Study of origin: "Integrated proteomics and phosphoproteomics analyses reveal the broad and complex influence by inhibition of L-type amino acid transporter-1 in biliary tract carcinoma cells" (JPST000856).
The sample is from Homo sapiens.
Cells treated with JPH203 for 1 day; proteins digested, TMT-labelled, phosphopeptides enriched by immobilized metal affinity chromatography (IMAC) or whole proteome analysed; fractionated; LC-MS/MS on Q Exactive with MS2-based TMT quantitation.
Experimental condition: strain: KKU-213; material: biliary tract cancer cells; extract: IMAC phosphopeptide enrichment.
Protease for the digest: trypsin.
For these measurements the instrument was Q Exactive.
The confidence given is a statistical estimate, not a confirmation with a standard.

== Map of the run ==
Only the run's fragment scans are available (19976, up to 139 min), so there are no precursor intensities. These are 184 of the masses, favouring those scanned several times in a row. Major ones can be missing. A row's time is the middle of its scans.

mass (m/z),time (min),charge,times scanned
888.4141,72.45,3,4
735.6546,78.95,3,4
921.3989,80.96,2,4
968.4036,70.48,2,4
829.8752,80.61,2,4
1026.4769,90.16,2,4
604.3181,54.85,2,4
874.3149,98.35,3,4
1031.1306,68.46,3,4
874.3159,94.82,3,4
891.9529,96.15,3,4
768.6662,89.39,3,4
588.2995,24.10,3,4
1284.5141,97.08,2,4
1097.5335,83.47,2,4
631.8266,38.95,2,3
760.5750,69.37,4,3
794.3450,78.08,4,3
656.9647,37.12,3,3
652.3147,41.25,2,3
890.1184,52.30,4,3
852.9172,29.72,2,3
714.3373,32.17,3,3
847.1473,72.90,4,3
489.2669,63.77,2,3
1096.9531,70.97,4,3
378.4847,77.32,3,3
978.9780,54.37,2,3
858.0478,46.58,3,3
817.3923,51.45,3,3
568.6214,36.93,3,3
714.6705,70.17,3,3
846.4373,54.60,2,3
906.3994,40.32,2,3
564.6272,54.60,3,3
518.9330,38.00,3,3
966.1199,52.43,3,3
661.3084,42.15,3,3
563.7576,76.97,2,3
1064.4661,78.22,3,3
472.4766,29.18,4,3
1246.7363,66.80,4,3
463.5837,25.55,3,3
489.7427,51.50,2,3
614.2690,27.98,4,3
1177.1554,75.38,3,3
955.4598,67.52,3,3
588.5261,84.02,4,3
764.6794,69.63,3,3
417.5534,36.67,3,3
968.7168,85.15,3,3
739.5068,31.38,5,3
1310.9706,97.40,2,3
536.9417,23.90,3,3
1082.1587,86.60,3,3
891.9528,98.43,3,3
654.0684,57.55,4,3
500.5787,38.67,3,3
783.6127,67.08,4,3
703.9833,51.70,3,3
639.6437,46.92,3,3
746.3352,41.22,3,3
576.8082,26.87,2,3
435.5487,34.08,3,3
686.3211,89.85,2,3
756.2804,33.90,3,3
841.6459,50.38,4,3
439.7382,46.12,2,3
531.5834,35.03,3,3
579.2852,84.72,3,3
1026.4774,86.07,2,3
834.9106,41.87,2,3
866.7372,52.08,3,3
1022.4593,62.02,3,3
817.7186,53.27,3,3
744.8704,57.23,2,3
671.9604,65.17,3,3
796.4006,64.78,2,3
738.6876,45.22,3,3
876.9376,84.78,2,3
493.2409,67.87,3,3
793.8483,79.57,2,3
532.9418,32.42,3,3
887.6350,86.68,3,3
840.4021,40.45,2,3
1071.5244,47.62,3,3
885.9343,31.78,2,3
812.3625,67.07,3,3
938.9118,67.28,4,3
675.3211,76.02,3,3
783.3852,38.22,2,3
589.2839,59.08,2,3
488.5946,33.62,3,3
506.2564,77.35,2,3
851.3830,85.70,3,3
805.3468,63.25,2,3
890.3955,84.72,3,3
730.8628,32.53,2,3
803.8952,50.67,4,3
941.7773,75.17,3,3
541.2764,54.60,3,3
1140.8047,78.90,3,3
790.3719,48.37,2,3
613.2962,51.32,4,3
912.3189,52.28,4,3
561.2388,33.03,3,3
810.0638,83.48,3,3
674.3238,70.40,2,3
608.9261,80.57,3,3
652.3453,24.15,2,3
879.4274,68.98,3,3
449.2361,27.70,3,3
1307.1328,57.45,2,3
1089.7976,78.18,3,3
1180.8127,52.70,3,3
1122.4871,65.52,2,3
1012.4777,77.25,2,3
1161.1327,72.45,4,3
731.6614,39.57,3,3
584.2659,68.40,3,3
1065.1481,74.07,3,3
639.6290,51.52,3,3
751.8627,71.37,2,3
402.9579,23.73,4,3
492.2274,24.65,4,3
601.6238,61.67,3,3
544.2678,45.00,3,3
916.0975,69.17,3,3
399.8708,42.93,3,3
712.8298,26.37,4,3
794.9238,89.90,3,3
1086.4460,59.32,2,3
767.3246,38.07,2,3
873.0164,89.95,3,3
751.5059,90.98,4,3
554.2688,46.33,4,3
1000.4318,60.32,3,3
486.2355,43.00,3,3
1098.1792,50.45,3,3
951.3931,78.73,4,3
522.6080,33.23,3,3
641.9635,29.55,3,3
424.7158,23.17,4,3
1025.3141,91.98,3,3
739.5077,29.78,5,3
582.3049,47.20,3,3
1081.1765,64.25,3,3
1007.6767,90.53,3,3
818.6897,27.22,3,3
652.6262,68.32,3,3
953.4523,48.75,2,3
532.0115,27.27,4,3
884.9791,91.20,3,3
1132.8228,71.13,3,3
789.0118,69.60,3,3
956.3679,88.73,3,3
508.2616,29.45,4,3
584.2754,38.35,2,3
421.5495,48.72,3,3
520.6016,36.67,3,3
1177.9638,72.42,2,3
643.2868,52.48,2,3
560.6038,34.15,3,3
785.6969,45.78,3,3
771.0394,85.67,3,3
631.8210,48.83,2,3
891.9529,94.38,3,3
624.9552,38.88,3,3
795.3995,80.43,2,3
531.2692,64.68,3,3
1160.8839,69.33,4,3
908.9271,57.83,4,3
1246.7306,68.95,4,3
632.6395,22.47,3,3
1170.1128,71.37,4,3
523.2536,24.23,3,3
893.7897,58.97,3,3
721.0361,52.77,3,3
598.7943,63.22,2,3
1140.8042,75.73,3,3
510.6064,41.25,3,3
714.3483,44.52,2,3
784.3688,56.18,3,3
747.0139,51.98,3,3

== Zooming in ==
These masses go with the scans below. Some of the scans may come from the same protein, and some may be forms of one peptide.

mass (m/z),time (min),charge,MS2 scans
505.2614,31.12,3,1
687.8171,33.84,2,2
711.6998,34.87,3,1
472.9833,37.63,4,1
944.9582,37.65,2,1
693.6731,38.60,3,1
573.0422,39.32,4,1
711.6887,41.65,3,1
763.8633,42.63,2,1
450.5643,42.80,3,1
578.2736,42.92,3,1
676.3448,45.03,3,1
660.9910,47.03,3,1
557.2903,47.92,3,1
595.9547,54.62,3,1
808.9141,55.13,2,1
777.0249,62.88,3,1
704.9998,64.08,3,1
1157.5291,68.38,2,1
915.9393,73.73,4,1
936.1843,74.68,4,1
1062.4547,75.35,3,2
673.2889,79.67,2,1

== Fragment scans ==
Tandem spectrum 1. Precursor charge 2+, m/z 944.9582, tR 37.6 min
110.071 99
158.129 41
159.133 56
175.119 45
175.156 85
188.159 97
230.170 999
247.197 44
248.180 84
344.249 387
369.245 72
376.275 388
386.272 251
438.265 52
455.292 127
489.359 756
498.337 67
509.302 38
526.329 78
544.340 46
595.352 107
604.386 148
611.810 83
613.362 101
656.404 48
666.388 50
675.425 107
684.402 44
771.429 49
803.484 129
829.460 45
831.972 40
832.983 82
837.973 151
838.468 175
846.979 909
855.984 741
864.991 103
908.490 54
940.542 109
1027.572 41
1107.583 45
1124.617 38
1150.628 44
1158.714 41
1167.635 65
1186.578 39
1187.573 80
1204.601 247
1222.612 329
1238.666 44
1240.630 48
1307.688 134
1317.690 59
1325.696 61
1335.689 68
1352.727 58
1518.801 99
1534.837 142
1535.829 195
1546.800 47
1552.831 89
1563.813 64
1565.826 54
What each peak is:
cleaved tag: 230.170
y2: 489.359
y1: 376.275
b1: 386.272
y3: 604.386
y5: 803.484
b2-H3PO4: 455.292
y6: 940.542
y4: 675.425
b4-H3PO4: 613.362
imm. H: 110.071
b3-H3PO4: 526.329
y9-H3PO4: 1167.635
y10-H3PO4: 1238.666
b5-H3PO4: 684.402
Best candidate: [+229.1629]-RS[+79.9663]ASAS[+79.9663]HQADIK[+229.1629]
Confidence: 0.75
Could also be: [+229.1629]-RSAS[+79.9663]AS[+79.9663]HQADIK[+229.1629] (prob. 0.15); [+229.1629]-RS[+79.9663]AS[+79.9663]ASHQADIK[+229.1629] (prob. 0.05)

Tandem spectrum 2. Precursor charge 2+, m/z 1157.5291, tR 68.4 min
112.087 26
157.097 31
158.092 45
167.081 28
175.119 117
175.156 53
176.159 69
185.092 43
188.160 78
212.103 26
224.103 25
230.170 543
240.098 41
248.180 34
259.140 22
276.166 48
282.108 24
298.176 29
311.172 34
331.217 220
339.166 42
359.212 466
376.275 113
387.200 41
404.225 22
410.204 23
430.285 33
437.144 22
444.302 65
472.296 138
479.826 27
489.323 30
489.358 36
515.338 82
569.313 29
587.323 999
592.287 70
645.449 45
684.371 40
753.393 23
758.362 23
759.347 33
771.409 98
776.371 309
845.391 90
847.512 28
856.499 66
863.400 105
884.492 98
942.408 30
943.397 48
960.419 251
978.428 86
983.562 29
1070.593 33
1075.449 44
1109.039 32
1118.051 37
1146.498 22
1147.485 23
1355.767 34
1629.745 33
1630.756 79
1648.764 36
What each peak is:
b3: 587.323
cleaved tag: 230.170
b1: 359.212
y7: 776.371
y9-H2O: 960.419
a1: 331.217
b2: 472.296
y1: 175.119
y8: 863.400
b6: 884.492
b5: 771.409
y8-H2O: 845.391
y9: 978.428
y5: 592.287
a6: 856.499
a2: 444.302
y2: 276.166
y1-NH3: 158.092
y10-H2O: 1075.449
PS internal: 185.092
y3-NH3: 387.200
b4: 684.371
y7-NH3: 759.347
y16-H3PO4: 1629.745
PS-CO internal: 157.097
b3-H2O: 569.313
PSL internal: 298.176
b7: 983.562
PS-H2O internal: 167.081
imm. R-NH3: 112.087
y7-H2O: 758.362
b5-H2O: 753.393
y3: 404.225
y2-NH3: 259.140
Best candidate: [+229.1629]-ELDPSLVS[+79.9663]AN[+0.9840]DSPSGMQTR
Confidence: 0.50
Could also be: [+229.1629]-ELDPSLVS[+79.9663]ANDSPSGMQTR at M+1 (prob. 0.30); [+229.1629]-ELDPSLVSANDS[+79.9663]PSGMQTR at M+1 (prob. 0.10)

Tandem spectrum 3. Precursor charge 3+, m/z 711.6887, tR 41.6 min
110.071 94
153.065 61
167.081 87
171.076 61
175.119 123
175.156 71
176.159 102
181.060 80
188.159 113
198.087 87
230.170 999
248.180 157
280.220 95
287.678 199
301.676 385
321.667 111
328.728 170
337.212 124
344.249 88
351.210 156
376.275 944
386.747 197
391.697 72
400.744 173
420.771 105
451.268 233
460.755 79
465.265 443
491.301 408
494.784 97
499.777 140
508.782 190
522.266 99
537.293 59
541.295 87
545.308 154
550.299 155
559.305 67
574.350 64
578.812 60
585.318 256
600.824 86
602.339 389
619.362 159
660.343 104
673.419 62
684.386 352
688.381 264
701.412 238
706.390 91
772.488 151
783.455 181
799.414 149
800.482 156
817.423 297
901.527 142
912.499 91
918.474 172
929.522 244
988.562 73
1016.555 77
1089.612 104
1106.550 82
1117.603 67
What each peak is:
cleaved tag: 230.170
y1: 376.275
b6(2+): 465.265
y2: 491.301
b3: 602.339
b3(2+): 301.676
b4-NH3: 684.386
y5-H2O: 817.423
y4-H2O: 688.381
b3-NH3: 585.318
b6: 929.522
b4: 701.412
b7(2+): 508.782
b5-NH3: 783.455
b5(2+): 400.744
y6-H3PO4: 918.474
y3: 619.362
b4(2+): 351.210
b5: 800.482
b8-H2O(2+): 550.299
a5: 772.488
a6: 901.527
b7-H2O(2+): 499.777
a8: 1089.612
y4: 706.390
b6-NH3: 912.499
b9-H3PO4(2+): 600.824
y8-H3PO4: 1106.550
b7: 1016.555
a7: 988.562
b8: 1117.603
b8(2+): 559.305
a3: 574.350
a4: 673.419
Best candidate: [+229.1629]-RSEVVESTT[+79.9663]ESQDK[+229.1629]
Confidence: 0.80
Could also be: [+229.1629]-RSEVVESTTES[+79.9663]QDK[+229.1629] (prob. 0.15)

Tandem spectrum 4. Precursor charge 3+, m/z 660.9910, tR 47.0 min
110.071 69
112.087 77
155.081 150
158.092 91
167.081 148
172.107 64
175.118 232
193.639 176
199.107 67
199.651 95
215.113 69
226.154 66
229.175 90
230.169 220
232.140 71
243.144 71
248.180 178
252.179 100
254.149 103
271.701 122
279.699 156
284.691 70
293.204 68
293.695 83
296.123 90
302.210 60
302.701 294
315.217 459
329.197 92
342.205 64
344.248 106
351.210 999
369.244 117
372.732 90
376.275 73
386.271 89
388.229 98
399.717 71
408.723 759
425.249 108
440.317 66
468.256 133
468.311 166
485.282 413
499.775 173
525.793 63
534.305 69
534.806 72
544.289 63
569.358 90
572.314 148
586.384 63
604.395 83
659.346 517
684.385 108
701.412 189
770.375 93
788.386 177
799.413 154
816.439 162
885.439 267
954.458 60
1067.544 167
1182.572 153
What each peak is:
y7: 659.346
y5: 485.282
y9: 885.439
y1: 175.118
cleaved tag: 230.169
y8: 788.386
b1(2+): 193.639
y11-H3PO4: 1067.544
b2-NH3: 468.311
y12-H3PO4: 1182.572
y6: 572.314
y5-NH3: 468.256
PGV internal: 254.149
y4: 388.229
y8-H2O: 770.375
y1-NH3: 158.092
b3-NH3: 569.358
b1: 386.271
b3(2+): 293.695
imm. R-NH3: 112.087
b5-NH3(2+): 399.717
y5(2+): 243.144
y2: 232.140
b3-H2O(2+): 284.691
y2-NH3: 215.113
b4-NH3(2+): 342.205
b3: 586.384
y10-H3PO4: 954.458
Best candidate: [+229.1629]-RVTNDIS[+79.9663]PESSPGVGR at M+1
Confidence: 0.60
Could also be: [+229.1629]-RVT[+79.9663]N[+0.9840]DISPESSPGVGR (prob. 0.35)

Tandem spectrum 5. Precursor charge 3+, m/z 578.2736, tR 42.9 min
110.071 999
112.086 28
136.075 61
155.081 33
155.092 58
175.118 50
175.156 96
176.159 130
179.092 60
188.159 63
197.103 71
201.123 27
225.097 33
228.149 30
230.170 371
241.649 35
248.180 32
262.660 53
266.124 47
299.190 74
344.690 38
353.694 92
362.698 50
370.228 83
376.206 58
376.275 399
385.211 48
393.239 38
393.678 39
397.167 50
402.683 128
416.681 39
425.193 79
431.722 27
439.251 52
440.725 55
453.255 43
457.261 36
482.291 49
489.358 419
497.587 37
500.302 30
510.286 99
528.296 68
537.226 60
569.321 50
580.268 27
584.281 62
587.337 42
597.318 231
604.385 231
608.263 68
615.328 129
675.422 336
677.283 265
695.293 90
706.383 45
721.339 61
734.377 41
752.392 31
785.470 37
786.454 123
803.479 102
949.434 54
What each peak is:
imm. H: 110.071
y2: 489.358
y1: 376.275
cleaved tag: 230.170
y4: 675.422
y3: 604.385
y5-NH3: 786.454
y5: 803.479
b5-H3PO4: 695.293
b2-H3PO4: 370.228
b4-H3PO4: 528.296
b4-H2O: 608.263
b3-H2O: 537.226
b1: 397.167
HQ internal: 266.124
b6-H3PO4(2+): 416.681
y5-H2O(2+): 393.239
y5-H2O: 785.470
b3-H3PO4: 457.261
Best candidate: [+229.1629]-S[+79.9663]ASAS[+79.9663]HQADIK[+229.1629]
Confidence: 0.95
Could also be: [+229.1629]-S[+79.9663]AS[+79.9663]ASHQADIK[+229.1629] (prob. 0.05)

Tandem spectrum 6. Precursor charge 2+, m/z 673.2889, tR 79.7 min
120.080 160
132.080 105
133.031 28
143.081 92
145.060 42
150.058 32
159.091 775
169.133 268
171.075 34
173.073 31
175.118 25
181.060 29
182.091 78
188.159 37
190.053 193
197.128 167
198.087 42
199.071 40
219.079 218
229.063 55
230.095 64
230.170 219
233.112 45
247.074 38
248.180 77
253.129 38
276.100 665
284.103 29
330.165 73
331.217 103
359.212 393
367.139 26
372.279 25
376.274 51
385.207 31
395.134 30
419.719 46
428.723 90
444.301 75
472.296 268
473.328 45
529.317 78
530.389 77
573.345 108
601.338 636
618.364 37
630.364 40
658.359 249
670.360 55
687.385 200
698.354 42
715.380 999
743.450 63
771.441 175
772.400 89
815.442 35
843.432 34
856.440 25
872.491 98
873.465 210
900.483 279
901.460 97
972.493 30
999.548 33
What each peak is:
b4: 715.380
imm. W: 159.091
y3-H3PO4: 276.100
b3: 601.338
b1: 359.212
b2: 472.296
cleaved tag: 230.170
y2-H3PO4: 219.079
a5: 873.465
a4: 687.385
a3: 573.345
a1: 331.217
b5: 901.460
a2: 444.301
b4-NH3: 698.354
y1: 150.058
b6: 972.493
Best candidate: [+229.1629]-ELENWAGS[+79.9663]M
Confidence: 0.99

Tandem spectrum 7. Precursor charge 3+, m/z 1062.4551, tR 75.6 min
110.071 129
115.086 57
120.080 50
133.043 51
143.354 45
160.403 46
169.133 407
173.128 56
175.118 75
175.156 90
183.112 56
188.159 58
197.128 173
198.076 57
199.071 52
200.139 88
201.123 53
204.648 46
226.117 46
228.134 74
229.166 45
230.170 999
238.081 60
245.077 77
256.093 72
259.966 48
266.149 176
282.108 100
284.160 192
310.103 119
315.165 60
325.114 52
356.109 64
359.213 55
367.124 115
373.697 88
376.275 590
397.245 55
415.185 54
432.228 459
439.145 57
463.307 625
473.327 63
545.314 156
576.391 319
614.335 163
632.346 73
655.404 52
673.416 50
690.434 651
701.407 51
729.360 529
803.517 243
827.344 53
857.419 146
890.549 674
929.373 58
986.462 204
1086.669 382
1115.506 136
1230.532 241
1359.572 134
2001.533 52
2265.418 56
What each peak is:
cleaved tag: 230.170
y6: 890.549
y4: 690.434
y2: 463.307
y1: 376.275
b5-H3PO4: 729.360
b2: 432.228
PV-CO internal: 169.133
y8: 1086.669
y3: 576.391
y5: 803.517
b9-H3PO4: 1230.532
b7-H3PO4: 986.462
PVS internal: 284.160
PVS-H2O internal: 266.149
PV internal: 197.128
b4-H3PO4: 614.335
b3: 545.314
b6-H3PO4: 857.419
b8-H3PO4: 1115.506
b10-H3PO4: 1359.572
IN-CO internal: 200.139
ED internal: 245.077
IN internal: 228.134
SIN internal: 315.165
SI-H2O internal: 183.112
SI-CO internal: 173.128
PVSI internal: 397.245
SI internal: 201.123
b5: 827.344
imm. C(cam): 133.043
Best candidate: [+229.1629]-SDIS[+79.9663]DQEEDEES[+79.9663]EGC[+57.0215]PVSINLSK[+229.1629]
Confidence: 0.99

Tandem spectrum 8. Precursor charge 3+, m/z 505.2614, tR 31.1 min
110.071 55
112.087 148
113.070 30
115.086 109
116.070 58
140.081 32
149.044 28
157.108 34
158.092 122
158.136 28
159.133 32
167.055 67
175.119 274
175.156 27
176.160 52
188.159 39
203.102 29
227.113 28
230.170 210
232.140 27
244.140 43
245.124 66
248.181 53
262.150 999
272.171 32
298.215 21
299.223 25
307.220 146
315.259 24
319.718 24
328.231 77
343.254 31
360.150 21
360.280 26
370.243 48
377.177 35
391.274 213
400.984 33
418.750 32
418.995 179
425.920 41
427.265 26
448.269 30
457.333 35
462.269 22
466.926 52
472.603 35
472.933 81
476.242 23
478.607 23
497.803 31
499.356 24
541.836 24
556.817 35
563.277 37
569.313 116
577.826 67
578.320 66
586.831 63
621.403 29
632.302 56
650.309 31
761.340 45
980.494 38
What each peak is:
y2: 262.150
y1: 175.119
cleaved tag: 230.170
imm. R-NH3: 112.087
y1-NH3: 158.092
b3(2+): 328.231
b8-H3PO4(2+): 577.826
y2-NH3: 245.124
y6-H3PO4: 632.302
y7-H3PO4: 761.340
y2-H2O: 244.140
y5: 563.277
y3: 377.177
precursor-H3PO4(3+): 472.603
y1-H2O: 157.108
b1: 343.254
b5-H3PO4(2+): 427.265
a1: 315.259
b2: 499.356
b3-NH3(2+): 319.718
y4: 476.242
y3-NH3: 360.150
Best candidate: [+229.1629]-LRRES[+79.9663]SVDSR
Confidence: 0.98

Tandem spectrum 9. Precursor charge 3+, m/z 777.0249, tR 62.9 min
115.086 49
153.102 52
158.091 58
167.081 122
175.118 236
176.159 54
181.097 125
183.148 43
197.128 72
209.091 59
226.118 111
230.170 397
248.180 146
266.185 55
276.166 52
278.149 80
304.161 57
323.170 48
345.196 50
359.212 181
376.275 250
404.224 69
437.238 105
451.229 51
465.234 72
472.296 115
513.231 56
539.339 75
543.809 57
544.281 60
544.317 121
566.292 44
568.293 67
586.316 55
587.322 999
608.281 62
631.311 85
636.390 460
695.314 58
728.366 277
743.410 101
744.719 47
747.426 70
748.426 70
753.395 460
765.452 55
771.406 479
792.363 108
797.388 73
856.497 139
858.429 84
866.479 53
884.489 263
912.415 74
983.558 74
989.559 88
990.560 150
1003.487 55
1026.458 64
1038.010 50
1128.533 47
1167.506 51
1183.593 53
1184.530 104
What each peak is:
b3: 587.322
b5: 771.406
b5-H2O: 753.395
cleaved tag: 230.170
y7-CH4SO: 728.366
b6: 884.489
y1: 175.118
b1: 359.212
a6: 856.497
b2: 472.296
y7: 792.363
a5: 743.410
y6-CH4SO: 631.311
b7: 983.558
y3: 404.224
y5: 608.281
y5-CH4SO: 544.281
y1-NH3: 158.091
y6: 695.314
b6-H2O: 866.479
y2: 276.166
Best candidate: [+229.1629]-ELDPSLVSANDS[+79.9663]PSGM[+15.9949]QTR
Confidence: 0.85
Could also be: [+229.1629]-ELDPSLVS[+79.9663]ANDSPSGM[+15.9949]QTR (prob. 0.10)

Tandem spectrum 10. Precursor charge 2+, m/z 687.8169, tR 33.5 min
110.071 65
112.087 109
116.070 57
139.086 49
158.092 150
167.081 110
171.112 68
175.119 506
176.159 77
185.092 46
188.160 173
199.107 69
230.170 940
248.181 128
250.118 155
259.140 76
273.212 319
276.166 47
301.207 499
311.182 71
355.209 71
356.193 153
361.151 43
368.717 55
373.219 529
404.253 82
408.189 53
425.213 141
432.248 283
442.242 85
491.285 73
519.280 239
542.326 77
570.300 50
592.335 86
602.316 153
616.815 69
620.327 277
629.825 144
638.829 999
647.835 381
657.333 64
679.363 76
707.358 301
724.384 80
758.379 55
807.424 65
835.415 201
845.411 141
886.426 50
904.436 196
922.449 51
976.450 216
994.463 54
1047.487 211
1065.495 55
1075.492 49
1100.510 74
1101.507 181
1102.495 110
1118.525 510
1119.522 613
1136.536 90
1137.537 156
What each peak is:
precursor-H3PO4(2+): 638.829
cleaved tag: 230.170
y3: 373.219
y1: 175.119
b1: 301.207
a1: 273.212
b5: 707.358
b2: 432.248
b4: 620.327
b3: 519.280
y9-H3PO4: 976.450
b6: 835.415
b7-H3PO4: 904.436
b4-H2O: 602.316
y3-NH3: 356.193
y1-NH3: 158.092
y8-H3PO4: 845.411
imm. R-NH3: 112.087
a4: 592.335
y4-H3PO4: 442.242
a2: 404.253
a5: 679.363
y2-NH3: 259.140
a3: 491.285
y3-H2O: 355.209
PT internal: 199.107
PT-CO internal: 171.112
a6: 807.424
y6-H3PO4: 657.333
y7-H3PO4: 758.379
y5-H3PO4: 570.300
y2: 276.166
Best candidate: [+229.1629]-AMSTSQS[+79.9663]PTR
Confidence: 0.99

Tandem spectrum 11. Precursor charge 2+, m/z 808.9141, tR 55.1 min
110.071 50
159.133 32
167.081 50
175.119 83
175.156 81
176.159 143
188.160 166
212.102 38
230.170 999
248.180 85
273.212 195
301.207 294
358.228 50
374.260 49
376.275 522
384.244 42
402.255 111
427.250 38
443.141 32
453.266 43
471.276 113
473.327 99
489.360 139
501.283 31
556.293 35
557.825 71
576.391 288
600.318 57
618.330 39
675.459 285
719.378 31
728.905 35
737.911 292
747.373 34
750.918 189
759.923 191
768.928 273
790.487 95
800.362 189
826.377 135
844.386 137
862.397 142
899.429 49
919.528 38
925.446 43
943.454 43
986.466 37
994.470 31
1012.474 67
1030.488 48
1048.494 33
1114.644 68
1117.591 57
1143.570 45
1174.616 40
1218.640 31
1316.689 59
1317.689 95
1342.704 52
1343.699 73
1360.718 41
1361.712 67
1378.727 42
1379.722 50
What each peak is:
cleaved tag: 230.170
y1: 376.275
b1: 301.207
y3: 576.391
y4: 675.459
a1: 273.212
precursor-H3PO4(2+): 759.923
y2: 489.360
b6-H3PO4: 844.386
b3-H3PO4: 471.276
b2: 402.255
y5: 790.487
b4-H3PO4: 600.318
y8-H3PO4: 1117.591
a2: 374.260
b8-H3PO4: 1030.488
b9-H3PO4: 1143.570
b7-H3PO4: 943.454
b2-H2O: 384.244
y6: 919.528
y9-H3PO4: 1218.640
Best candidate: [+229.1629]-ATS[+79.9663]EEDVSIK[+229.1629]
Confidence: 0.98

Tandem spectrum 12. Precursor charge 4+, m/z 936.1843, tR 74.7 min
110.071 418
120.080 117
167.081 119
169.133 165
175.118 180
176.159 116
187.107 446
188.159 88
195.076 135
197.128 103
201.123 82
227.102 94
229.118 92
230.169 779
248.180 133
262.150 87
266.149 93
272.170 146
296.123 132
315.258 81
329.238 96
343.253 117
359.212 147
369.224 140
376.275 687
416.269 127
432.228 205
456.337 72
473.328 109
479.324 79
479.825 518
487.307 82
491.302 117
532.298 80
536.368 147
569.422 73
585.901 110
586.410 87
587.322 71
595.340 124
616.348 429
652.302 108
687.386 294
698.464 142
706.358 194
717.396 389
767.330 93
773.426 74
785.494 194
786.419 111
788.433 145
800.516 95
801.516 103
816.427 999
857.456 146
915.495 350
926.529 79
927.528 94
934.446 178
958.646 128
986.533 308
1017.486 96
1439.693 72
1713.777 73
What each peak is:
b6: 816.427
cleaved tag: 230.169
y1: 376.275
b4: 616.348
imm. H: 110.071
y4: 717.396
b7: 915.495
b8: 986.533
b5: 687.386
PV-CO internal: 169.133
y6-H3PO4: 857.456
a6: 788.433
b2: 416.269
y2: 491.302
y5-H3PO4: 786.419
PV internal: 197.128
y7-H3PO4: 1017.486
b1: 329.238
PE internal: 227.102
EV internal: 229.118
b3: 487.307
VT internal: 201.123
Best candidate: [+229.1629]-VSAEAEVAPVS[+79.9663]PEVTQEVVEEHC[+57.0215]AS[+79.9663]PEDK[+229.1629] at M+1
Confidence: 0.90
Could also be: [+229.1629]-VSAEAEVAPVSPEVT[+79.9663]QEVVEEHC[+57.0215]AS[+79.9663]PEDK[+229.1629] at M+1 (prob. 0.10)

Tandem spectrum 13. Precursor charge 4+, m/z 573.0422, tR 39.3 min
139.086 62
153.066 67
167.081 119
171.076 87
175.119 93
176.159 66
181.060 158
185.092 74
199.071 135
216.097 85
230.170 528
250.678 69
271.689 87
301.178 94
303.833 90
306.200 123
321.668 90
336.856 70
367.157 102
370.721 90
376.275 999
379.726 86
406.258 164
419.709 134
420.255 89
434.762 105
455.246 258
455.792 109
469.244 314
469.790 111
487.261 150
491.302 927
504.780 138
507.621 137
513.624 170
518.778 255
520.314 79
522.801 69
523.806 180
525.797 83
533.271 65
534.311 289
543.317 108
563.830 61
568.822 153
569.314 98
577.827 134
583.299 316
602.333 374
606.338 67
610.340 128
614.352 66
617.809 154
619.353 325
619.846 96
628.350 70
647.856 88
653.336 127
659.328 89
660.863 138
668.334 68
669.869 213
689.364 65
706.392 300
What each peak is:
y1: 376.275
y2: 491.302
cleaved tag: 230.170
y3-NH3: 602.333
b7(2+): 583.299
b5(2+): 469.244
y4: 706.392
b7-H3PO4(2+): 534.311
b6(2+): 518.778
b8-H2O(2+): 617.809
b4(2+): 419.709
b8-H3PO4(2+): 577.827
b3-H3PO4(2+): 306.200
b6-H3PO4(2+): 469.790
y3-H2O(2+): 301.178
b4-H3PO4(2+): 370.721
b5-H3PO4(2+): 420.255
b2(2+): 271.689
SQ internal: 216.097
b9-H3PO4(2+): 628.350
b9-H2O(2+): 668.334
y4-NH3: 689.364
Best candidate: [+229.1629]-RRS[+79.9663]EVVESTTESQDK[+229.1629]
Confidence: 0.99

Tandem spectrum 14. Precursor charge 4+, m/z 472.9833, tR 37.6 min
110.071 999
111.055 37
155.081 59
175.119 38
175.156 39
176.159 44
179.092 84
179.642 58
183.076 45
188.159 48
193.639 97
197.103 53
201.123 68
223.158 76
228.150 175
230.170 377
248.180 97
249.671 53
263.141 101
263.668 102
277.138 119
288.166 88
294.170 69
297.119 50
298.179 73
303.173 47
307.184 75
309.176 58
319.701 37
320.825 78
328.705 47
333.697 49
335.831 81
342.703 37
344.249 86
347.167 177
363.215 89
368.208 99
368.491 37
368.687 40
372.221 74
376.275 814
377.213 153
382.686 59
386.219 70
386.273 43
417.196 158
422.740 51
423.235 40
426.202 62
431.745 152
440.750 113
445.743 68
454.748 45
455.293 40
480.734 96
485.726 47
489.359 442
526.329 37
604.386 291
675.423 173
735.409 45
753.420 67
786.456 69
Relative to scan 5, this peptide measures about 156.11 Da heavier. Shared peaks include scan 5's y1, y2, y3 and y4.
What each peak is:
imm. H: 110.071
y1: 376.275
y2: 489.359
cleaved tag: 230.170
y3: 604.386
b4-H3PO4(2+): 347.167
b2-H3PO4(2+): 228.150
y4: 675.423
b2(2+): 277.138
b3-H3PO4(2+): 263.668
b1(2+): 193.639
y5-NH3: 786.456
b6-H3PO4(2+): 426.202
b5-H3PO4(2+): 382.686
b1: 386.273
b2-H3PO4: 455.293
b3-H3PO4: 526.329
Best candidate: [+229.1629]-RS[+79.9663]AS[+79.9663]ASHQADIK[+229.1629]
Confidence: 0.80
Could also be: [+229.1629]-RS[+79.9663]ASAS[+79.9663]HQADIK[+229.1629] (prob. 0.20)

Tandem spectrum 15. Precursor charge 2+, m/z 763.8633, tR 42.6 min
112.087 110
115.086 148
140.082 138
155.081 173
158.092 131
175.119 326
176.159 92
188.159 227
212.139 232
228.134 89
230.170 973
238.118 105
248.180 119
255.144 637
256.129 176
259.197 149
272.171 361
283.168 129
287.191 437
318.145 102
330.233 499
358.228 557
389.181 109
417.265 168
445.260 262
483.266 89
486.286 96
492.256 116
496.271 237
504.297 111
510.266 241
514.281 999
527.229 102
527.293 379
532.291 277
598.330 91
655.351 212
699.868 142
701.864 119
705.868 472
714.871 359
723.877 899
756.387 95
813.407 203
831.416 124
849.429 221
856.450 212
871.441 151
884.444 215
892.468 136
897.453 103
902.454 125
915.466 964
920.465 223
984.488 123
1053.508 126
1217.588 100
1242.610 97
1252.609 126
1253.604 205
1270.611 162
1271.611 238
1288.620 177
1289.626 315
What each peak is:
b4-H3PO4: 514.281
cleaved tag: 230.170
y9: 915.466
y2-NH3: 255.144
b2: 358.228
a2: 330.233
b1: 287.191
y5: 527.293
y2: 272.171
precursor-H3PO4(2+): 714.871
y1: 175.119
b3: 445.260
y5-NH3: 510.266
y7: 655.351
PGT internal: 256.129
PG internal: 155.081
a3: 417.265
a1: 259.197
y1-NH3: 158.092
b8-H3PO4: 902.454
b7-H3PO4: 831.416
y10-H3PO4: 984.488
imm. R-NH3: 112.087
PYGA internal: 389.181
PGT-H2O internal: 238.118
y9-H2O: 897.453
PYG internal: 318.145
y6: 598.330
Best candidate: [+229.1629]-GASS[+79.9663]PYGAPGTPR
Confidence: 0.99

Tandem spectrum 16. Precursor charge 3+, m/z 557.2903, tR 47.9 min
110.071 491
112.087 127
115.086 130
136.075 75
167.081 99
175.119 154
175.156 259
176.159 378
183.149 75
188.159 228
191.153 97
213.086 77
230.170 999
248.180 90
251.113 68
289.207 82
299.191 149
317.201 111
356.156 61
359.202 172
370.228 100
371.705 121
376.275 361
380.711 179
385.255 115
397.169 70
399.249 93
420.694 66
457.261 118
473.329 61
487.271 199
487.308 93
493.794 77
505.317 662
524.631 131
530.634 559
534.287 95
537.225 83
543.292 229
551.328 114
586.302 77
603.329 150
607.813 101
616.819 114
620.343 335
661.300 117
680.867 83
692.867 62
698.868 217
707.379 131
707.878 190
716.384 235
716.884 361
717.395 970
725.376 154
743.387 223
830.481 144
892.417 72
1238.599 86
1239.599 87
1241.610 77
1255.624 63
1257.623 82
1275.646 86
What each peak is:
cleaved tag: 230.170
y4: 717.395
y2: 505.317
y1: 376.275
y3: 620.343
y4(2+): 359.202
y5: 830.481
precursor-H3PO4(3+): 524.631
imm. R-NH3: 112.087
b5-H3PO4(2+): 371.705
b3-H3PO4: 457.261
b2-H3PO4: 370.228
b8-H3PO4(2+): 534.287
y2-H2O: 487.308
b3-H2O: 537.225
b4-H3PO4: 586.302
y6(2+): 493.794
b1: 397.169
b5(2+): 420.694
Best candidate: [+229.1629]-S[+79.9663]ASERLPDEK[+229.1629]
Confidence: 0.90
Could also be: [+229.1629]-SAS[+79.9663]ERLPDEK[+229.1629] (prob. 0.05)

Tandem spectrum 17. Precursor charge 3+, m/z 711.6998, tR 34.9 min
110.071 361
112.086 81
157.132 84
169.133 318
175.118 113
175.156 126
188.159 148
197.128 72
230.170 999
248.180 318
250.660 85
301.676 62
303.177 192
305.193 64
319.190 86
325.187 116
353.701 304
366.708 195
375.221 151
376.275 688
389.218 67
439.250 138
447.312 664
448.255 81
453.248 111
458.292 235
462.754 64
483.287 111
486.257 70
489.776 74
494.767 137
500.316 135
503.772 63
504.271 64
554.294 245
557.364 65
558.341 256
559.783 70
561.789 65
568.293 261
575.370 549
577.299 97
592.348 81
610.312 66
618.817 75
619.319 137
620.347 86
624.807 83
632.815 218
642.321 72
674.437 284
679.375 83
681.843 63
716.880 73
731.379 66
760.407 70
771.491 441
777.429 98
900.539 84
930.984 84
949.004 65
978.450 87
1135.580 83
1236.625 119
What each peak is:
cleaved tag: 230.170
y1: 376.275
y2: 447.312
y3: 575.370
y5: 771.491
imm. H: 110.071
PV-CO internal: 169.133
b4-H3PO4(2+): 353.701
y4: 674.437
b8-H3PO4(2+): 568.293
y3-NH3: 558.341
b9-H3PO4(2+): 632.815
b2: 500.316
PVQ internal: 325.187
b6-H3PO4(2+): 453.248
b2-NH3: 483.287
b5-H3PO4: 777.429
b3-NH3: 620.347
b3(2+): 319.190
b2(2+): 250.660
y6: 900.539
b8-H3PO4: 1135.580
imm. R-NH3: 112.086
PV internal: 197.128
b5-H3PO4(2+): 389.218
b7-H3PO4(2+) M+1: 504.271
b7-H3PO4(2+): 503.772
Best candidate: [+229.1629]-NRHS[+79.9663]AQTEEPVQAK[+229.1629]
Confidence: 0.99

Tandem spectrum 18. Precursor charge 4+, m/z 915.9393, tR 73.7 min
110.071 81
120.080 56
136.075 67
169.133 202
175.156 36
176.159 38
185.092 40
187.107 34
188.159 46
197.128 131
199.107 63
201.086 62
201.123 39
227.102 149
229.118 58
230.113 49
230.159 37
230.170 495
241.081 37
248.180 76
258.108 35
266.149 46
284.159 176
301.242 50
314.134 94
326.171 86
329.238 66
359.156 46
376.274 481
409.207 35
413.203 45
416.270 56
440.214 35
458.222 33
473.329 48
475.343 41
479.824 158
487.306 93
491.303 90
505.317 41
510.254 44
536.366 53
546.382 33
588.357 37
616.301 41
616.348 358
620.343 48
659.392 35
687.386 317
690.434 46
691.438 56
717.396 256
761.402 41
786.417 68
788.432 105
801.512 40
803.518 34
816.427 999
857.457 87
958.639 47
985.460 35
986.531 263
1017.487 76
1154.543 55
What each peak is:
b6: 816.427
cleaved tag: 230.170
y1: 376.274
b4: 616.348
b5: 687.386
b8: 986.531
y4: 717.396
PV-CO internal: 169.133
PVS internal: 284.159
PE internal: 227.102
PV internal: 197.128
a6: 788.432
SPE internal: 314.134
b3: 487.306
y2: 491.303
y6-H3PO4: 857.457
PEV internal: 326.171
imm. H: 110.071
y7-H3PO4: 1017.487
y5-H3PO4: 786.417
b1: 329.238
PE-CO internal: 199.107
AE internal: 201.086
EV internal: 229.118
b2: 416.270
y8-H3PO4: 1154.543
a1: 301.242
TQ internal: 230.113
y3: 620.343
TQE internal: 359.156
PVS-H2O internal: 266.149
VSPE internal: 413.203
PVSPE internal: 510.254
SP internal: 185.092
VT internal: 201.123
a4: 588.357
a5: 659.392
QE internal: 258.108
VS internal: 187.107
EVTQ internal: 458.222
Best candidate: [+229.1629]-VSAEAEVAPVSPEVTQEVVEEHC[+57.0215]AS[+79.9663]PEDK[+229.1629]
Confidence: 0.99

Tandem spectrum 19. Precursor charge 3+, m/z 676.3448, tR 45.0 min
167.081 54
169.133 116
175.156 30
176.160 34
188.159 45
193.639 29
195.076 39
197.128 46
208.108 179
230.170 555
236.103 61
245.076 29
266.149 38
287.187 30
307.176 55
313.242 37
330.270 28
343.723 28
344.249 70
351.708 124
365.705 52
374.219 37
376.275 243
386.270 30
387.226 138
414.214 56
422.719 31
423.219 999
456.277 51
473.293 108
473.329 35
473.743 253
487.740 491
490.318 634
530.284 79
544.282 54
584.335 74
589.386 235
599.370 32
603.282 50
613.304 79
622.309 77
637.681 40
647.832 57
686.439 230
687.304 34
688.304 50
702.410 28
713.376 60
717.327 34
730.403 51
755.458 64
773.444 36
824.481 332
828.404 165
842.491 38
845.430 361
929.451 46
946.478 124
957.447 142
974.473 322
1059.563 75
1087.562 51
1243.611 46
What each peak is:
b5(2+): 423.219
y2: 490.318
cleaved tag: 230.170
b6(2+): 487.740
b5: 845.430
b6: 974.473
y1: 376.275
y3: 589.386
y4: 686.439
b5-NH3: 828.404
b6-NH3: 957.447
a6: 946.478
PV-CO internal: 169.133
y2-NH3: 473.293
b9-H3PO4(2+): 622.309
a7: 1059.563
b3-NH3: 584.335
y5-H3PO4: 755.458
b4-NH3: 713.376
b5-H2O(2+): 414.214
b7(2+): 544.282
b4(2+): 365.705
b2-NH3: 456.277
b4: 730.403
b7: 1087.562
b9-H3PO4: 1243.611
PV internal: 197.128
y6-H3PO4: 842.491
b1: 386.270
ED internal: 245.076
b1(2+): 193.639
y4(2+): 343.723
a4: 702.410
Best candidate: [+229.1629]-RSQEDEISS[+79.9663]PVNK[+229.1629]
Confidence: 0.80
Could also be: [+229.1629]-RSQEDEIS[+79.9663]SPVNK[+229.1629] (prob. 0.20)

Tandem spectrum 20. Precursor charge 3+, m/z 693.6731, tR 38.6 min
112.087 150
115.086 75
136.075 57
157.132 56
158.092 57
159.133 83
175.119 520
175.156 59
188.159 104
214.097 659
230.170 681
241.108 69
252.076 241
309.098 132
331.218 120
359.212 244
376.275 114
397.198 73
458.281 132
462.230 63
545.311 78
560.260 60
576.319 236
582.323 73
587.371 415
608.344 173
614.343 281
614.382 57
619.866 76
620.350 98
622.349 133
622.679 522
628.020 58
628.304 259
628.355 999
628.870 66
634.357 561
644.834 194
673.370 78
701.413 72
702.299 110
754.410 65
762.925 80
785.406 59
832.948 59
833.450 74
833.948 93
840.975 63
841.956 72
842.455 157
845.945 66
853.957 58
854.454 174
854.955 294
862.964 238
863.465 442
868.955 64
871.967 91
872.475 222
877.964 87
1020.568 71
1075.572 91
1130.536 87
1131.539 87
What each peak is:
cleaved tag: 230.170
y1: 175.119
y6-H3PO4: 628.304
b1: 359.212
imm. R-NH3: 112.087
b2: 458.281
a1: 331.218
b4: 673.370
b3: 545.311
y4: 462.230
y1-NH3: 158.092
Best candidate: [+229.1629]-EVSQS[+79.9663]RK[+229.1629]PS[+79.9663]ASER
Confidence: 0.85

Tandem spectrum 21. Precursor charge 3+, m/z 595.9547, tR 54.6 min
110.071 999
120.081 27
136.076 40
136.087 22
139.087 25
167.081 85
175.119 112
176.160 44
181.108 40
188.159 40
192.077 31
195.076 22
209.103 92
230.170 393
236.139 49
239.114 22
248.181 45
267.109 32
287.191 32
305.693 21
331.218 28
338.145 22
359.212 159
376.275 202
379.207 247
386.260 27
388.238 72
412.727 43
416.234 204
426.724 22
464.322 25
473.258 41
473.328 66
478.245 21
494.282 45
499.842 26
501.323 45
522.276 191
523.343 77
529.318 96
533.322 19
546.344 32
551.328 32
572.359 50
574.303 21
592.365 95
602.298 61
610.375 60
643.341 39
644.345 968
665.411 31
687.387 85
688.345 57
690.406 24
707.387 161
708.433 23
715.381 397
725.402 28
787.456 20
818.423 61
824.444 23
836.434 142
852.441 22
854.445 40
What each peak is:
imm. H: 110.071
b4: 644.345
b5: 715.381
cleaved tag: 230.170
b2: 416.234
y1: 376.275
y4-H3PO4: 707.387
y5-H3PO4: 836.434
b3: 529.318
y3-H3PO4: 592.365
AH internal: 209.103
a5: 687.387
y2: 523.343
a2: 388.238
a3: 501.323
AH-CO internal: 181.108
HE internal: 267.109
b1: 287.191
imm. F: 120.081
a6: 824.444
AHE internal: 338.145
b6(2+): 426.724
HE-CO internal: 239.114
b6: 852.441
Best candidate: [+229.1629]-GEIDAHEDS[+79.9663]FK[+229.1629]
Confidence: 0.99

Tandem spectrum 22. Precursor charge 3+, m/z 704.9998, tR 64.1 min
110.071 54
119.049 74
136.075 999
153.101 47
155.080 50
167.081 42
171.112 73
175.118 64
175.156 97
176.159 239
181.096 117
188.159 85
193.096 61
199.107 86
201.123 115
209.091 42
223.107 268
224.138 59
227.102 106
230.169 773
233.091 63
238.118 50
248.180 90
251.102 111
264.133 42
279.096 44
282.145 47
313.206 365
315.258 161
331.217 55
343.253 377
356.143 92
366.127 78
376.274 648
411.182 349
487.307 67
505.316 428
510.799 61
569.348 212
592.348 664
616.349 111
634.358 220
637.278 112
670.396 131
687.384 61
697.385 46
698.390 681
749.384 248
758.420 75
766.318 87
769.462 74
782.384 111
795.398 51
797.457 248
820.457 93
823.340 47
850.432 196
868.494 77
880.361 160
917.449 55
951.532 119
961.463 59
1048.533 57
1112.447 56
What each peak is:
imm. Y: 136.075
cleaved tag: 230.169
y3: 592.348
y1: 376.274
y2: 505.316
b1: 411.182
b6: 880.361
b3: 637.278
b6-H3PO4: 782.384
y5: 820.457
PEE internal: 356.143
b4: 766.318
SYD internal: 366.127
y2-H2O: 487.307
b8-H2O: 1112.447
b5: 823.340
Best candidate: [+229.1629]-T[+79.9663]PEEGGYSYDISEK[+229.1629]
Confidence: 0.99

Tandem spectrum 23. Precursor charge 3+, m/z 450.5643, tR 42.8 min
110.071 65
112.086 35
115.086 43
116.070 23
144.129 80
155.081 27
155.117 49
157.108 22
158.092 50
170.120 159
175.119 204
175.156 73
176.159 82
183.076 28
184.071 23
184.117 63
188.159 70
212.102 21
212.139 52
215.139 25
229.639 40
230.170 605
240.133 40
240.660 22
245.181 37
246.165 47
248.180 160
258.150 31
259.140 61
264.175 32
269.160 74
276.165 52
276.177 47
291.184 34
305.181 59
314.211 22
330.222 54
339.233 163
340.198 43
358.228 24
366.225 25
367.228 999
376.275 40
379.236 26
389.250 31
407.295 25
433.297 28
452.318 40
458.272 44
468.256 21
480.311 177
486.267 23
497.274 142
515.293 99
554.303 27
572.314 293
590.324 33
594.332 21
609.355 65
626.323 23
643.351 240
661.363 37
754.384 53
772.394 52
What each peak is:
b1: 367.228
cleaved tag: 230.170
y1: 175.119
b2: 480.311
a1: 339.233
imm. H: 110.071
b1(2+): 184.117
y8-H3PO4: 772.394
y1-NH3: 158.092
a2: 452.318
imm. R-NH3: 112.086
b3(2+): 291.184
b2(2+): 240.660
y1-H2O: 157.108
b7-H3PO4(2+): 468.256
Best candidate: [+229.1629]-HITDS[+79.9663]GLAAR
Confidence: 0.90
Could also be: [+229.1629]-HIT[+79.9663]DSGLAAR (prob. 0.05)

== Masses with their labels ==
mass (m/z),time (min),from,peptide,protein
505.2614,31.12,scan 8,[+229.1629]-LRRES[+79.9663]SVDSR,TJP3
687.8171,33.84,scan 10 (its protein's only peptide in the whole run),[+229.1629]-AMSTSQS[+79.9663]PTR,ZKSCAN8 (rests on one peptide)
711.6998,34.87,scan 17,[+229.1629]-NRHS[+79.9663]AQTEEPVQAK[+229.1629],PCM1
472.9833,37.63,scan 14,[+229.1629]-RS[+79.9663]AS[+79.9663]ASHQADIK[+229.1629] (site uncertain),LBR
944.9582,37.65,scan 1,[+229.1629]-RS[+79.9663]ASAS[+79.9663]HQADIK[+229.1629] (site uncertain),LBR
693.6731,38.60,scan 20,[+229.1629]-EVSQS[+79.9663]RK[+229.1629]PS[+79.9663]ASER,PCM1
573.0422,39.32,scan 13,[+229.1629]-RRS[+79.9663]EVVESTTESQDK[+229.1629],RIF1
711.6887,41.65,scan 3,[+229.1629]-RSEVVESTT[+79.9663]ESQDK[+229.1629] (site uncertain),RIF1
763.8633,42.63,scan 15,[+229.1629]-GASS[+79.9663]PYGAPGTPR,RIF1
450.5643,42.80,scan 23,[+229.1629]-HITDS[+79.9663]GLAAR (site uncertain),TJP3
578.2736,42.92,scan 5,[+229.1629]-S[+79.9663]ASAS[+79.9663]HQADIK[+229.1629] (site uncertain),LBR
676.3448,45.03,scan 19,[+229.1629]-RSQEDEISS[+79.9663]PVNK[+229.1629] (site uncertain),RIF1
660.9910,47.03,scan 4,[+229.1629]-RVTNDIS[+79.9663]PESSPGVGR at M+1 (modification uncertain),PCM1
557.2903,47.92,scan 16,[+229.1629]-S[+79.9663]ASERLPDEK[+229.1629] (site uncertain),PCM1
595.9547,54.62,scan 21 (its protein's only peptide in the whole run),[+229.1629]-GEIDAHEDS[+79.9663]FK[+229.1629],SPTAN1 (rests on one peptide)
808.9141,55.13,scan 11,[+229.1629]-ATS[+79.9663]EEDVSIK[+229.1629],RIF1
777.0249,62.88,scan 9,[+229.1629]-ELDPSLVSANDS[+79.9663]PSGM[+15.9949]QTR (site uncertain),RIF1
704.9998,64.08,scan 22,[+229.1629]-T[+79.9663]PEEGGYSYDISEK[+229.1629],MAP1B
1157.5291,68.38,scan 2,[+229.1629]-ELDPSLVS[+79.9663]AN[+0.9840]DSPSGMQTR (modification uncertain),RIF1
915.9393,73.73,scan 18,[+229.1629]-VSAEAEVAPVSPEVTQEVVEEHC[+57.0215]AS[+79.9663]PEDK[+229.1629],MAP1B
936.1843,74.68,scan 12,[+229.1629]-VSAEAEVAPVS[+79.9663]PEVTQEVVEEHC[+57.0215]AS[+79.9663]PEDK[+229.1629] at M+1 (site uncertain),MAP1B
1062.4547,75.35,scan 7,[+229.1629]-SDIS[+79.9663]DQEEDEES[+79.9663]EGC[+57.0215]PVSINLSK[+229.1629],PCM1
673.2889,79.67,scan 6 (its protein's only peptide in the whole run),[+229.1629]-ELENWAGS[+79.9663]M,CHMP4B (rests on one peptide)

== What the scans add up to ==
- Scans 1, 5 and 14: 2 peptides of Delta(14)-sterol reductase LBR (LBR, Q14739). These scans cover residues 96-107 of its 615 residues.
- Scans 2, 3, 9, 11, 13, 15 and 19: 6 peptides of Telomere-associated protein RIF1 (RIF1, Q5UIP0). These scans cover residues 399-411, 1420-1434, 1606-1615, 2150-2168 and 2188-2200 of its 2472 residues.
- Scans 4, 7, 16, 17 and 20: 5 peptides of Pericentriolar material 1 protein (PCM1, Q15154). These scans cover residues 59-74, 376-393, 1332-1345 and 1765-1787 of its 2024 residues.
- Scans 8 and 23: 2 peptides of Tight junction protein ZO-3 (TJP3, O95049). These scans cover residues 218-227 and 334-343 of its 919 residues.
- Scans 12, 18 and 22: 2 peptides of Microtubule-associated protein 1B (MAP1B, P46821). These scans cover residues 1288-1316 and 1949-1962 of its 2468 residues.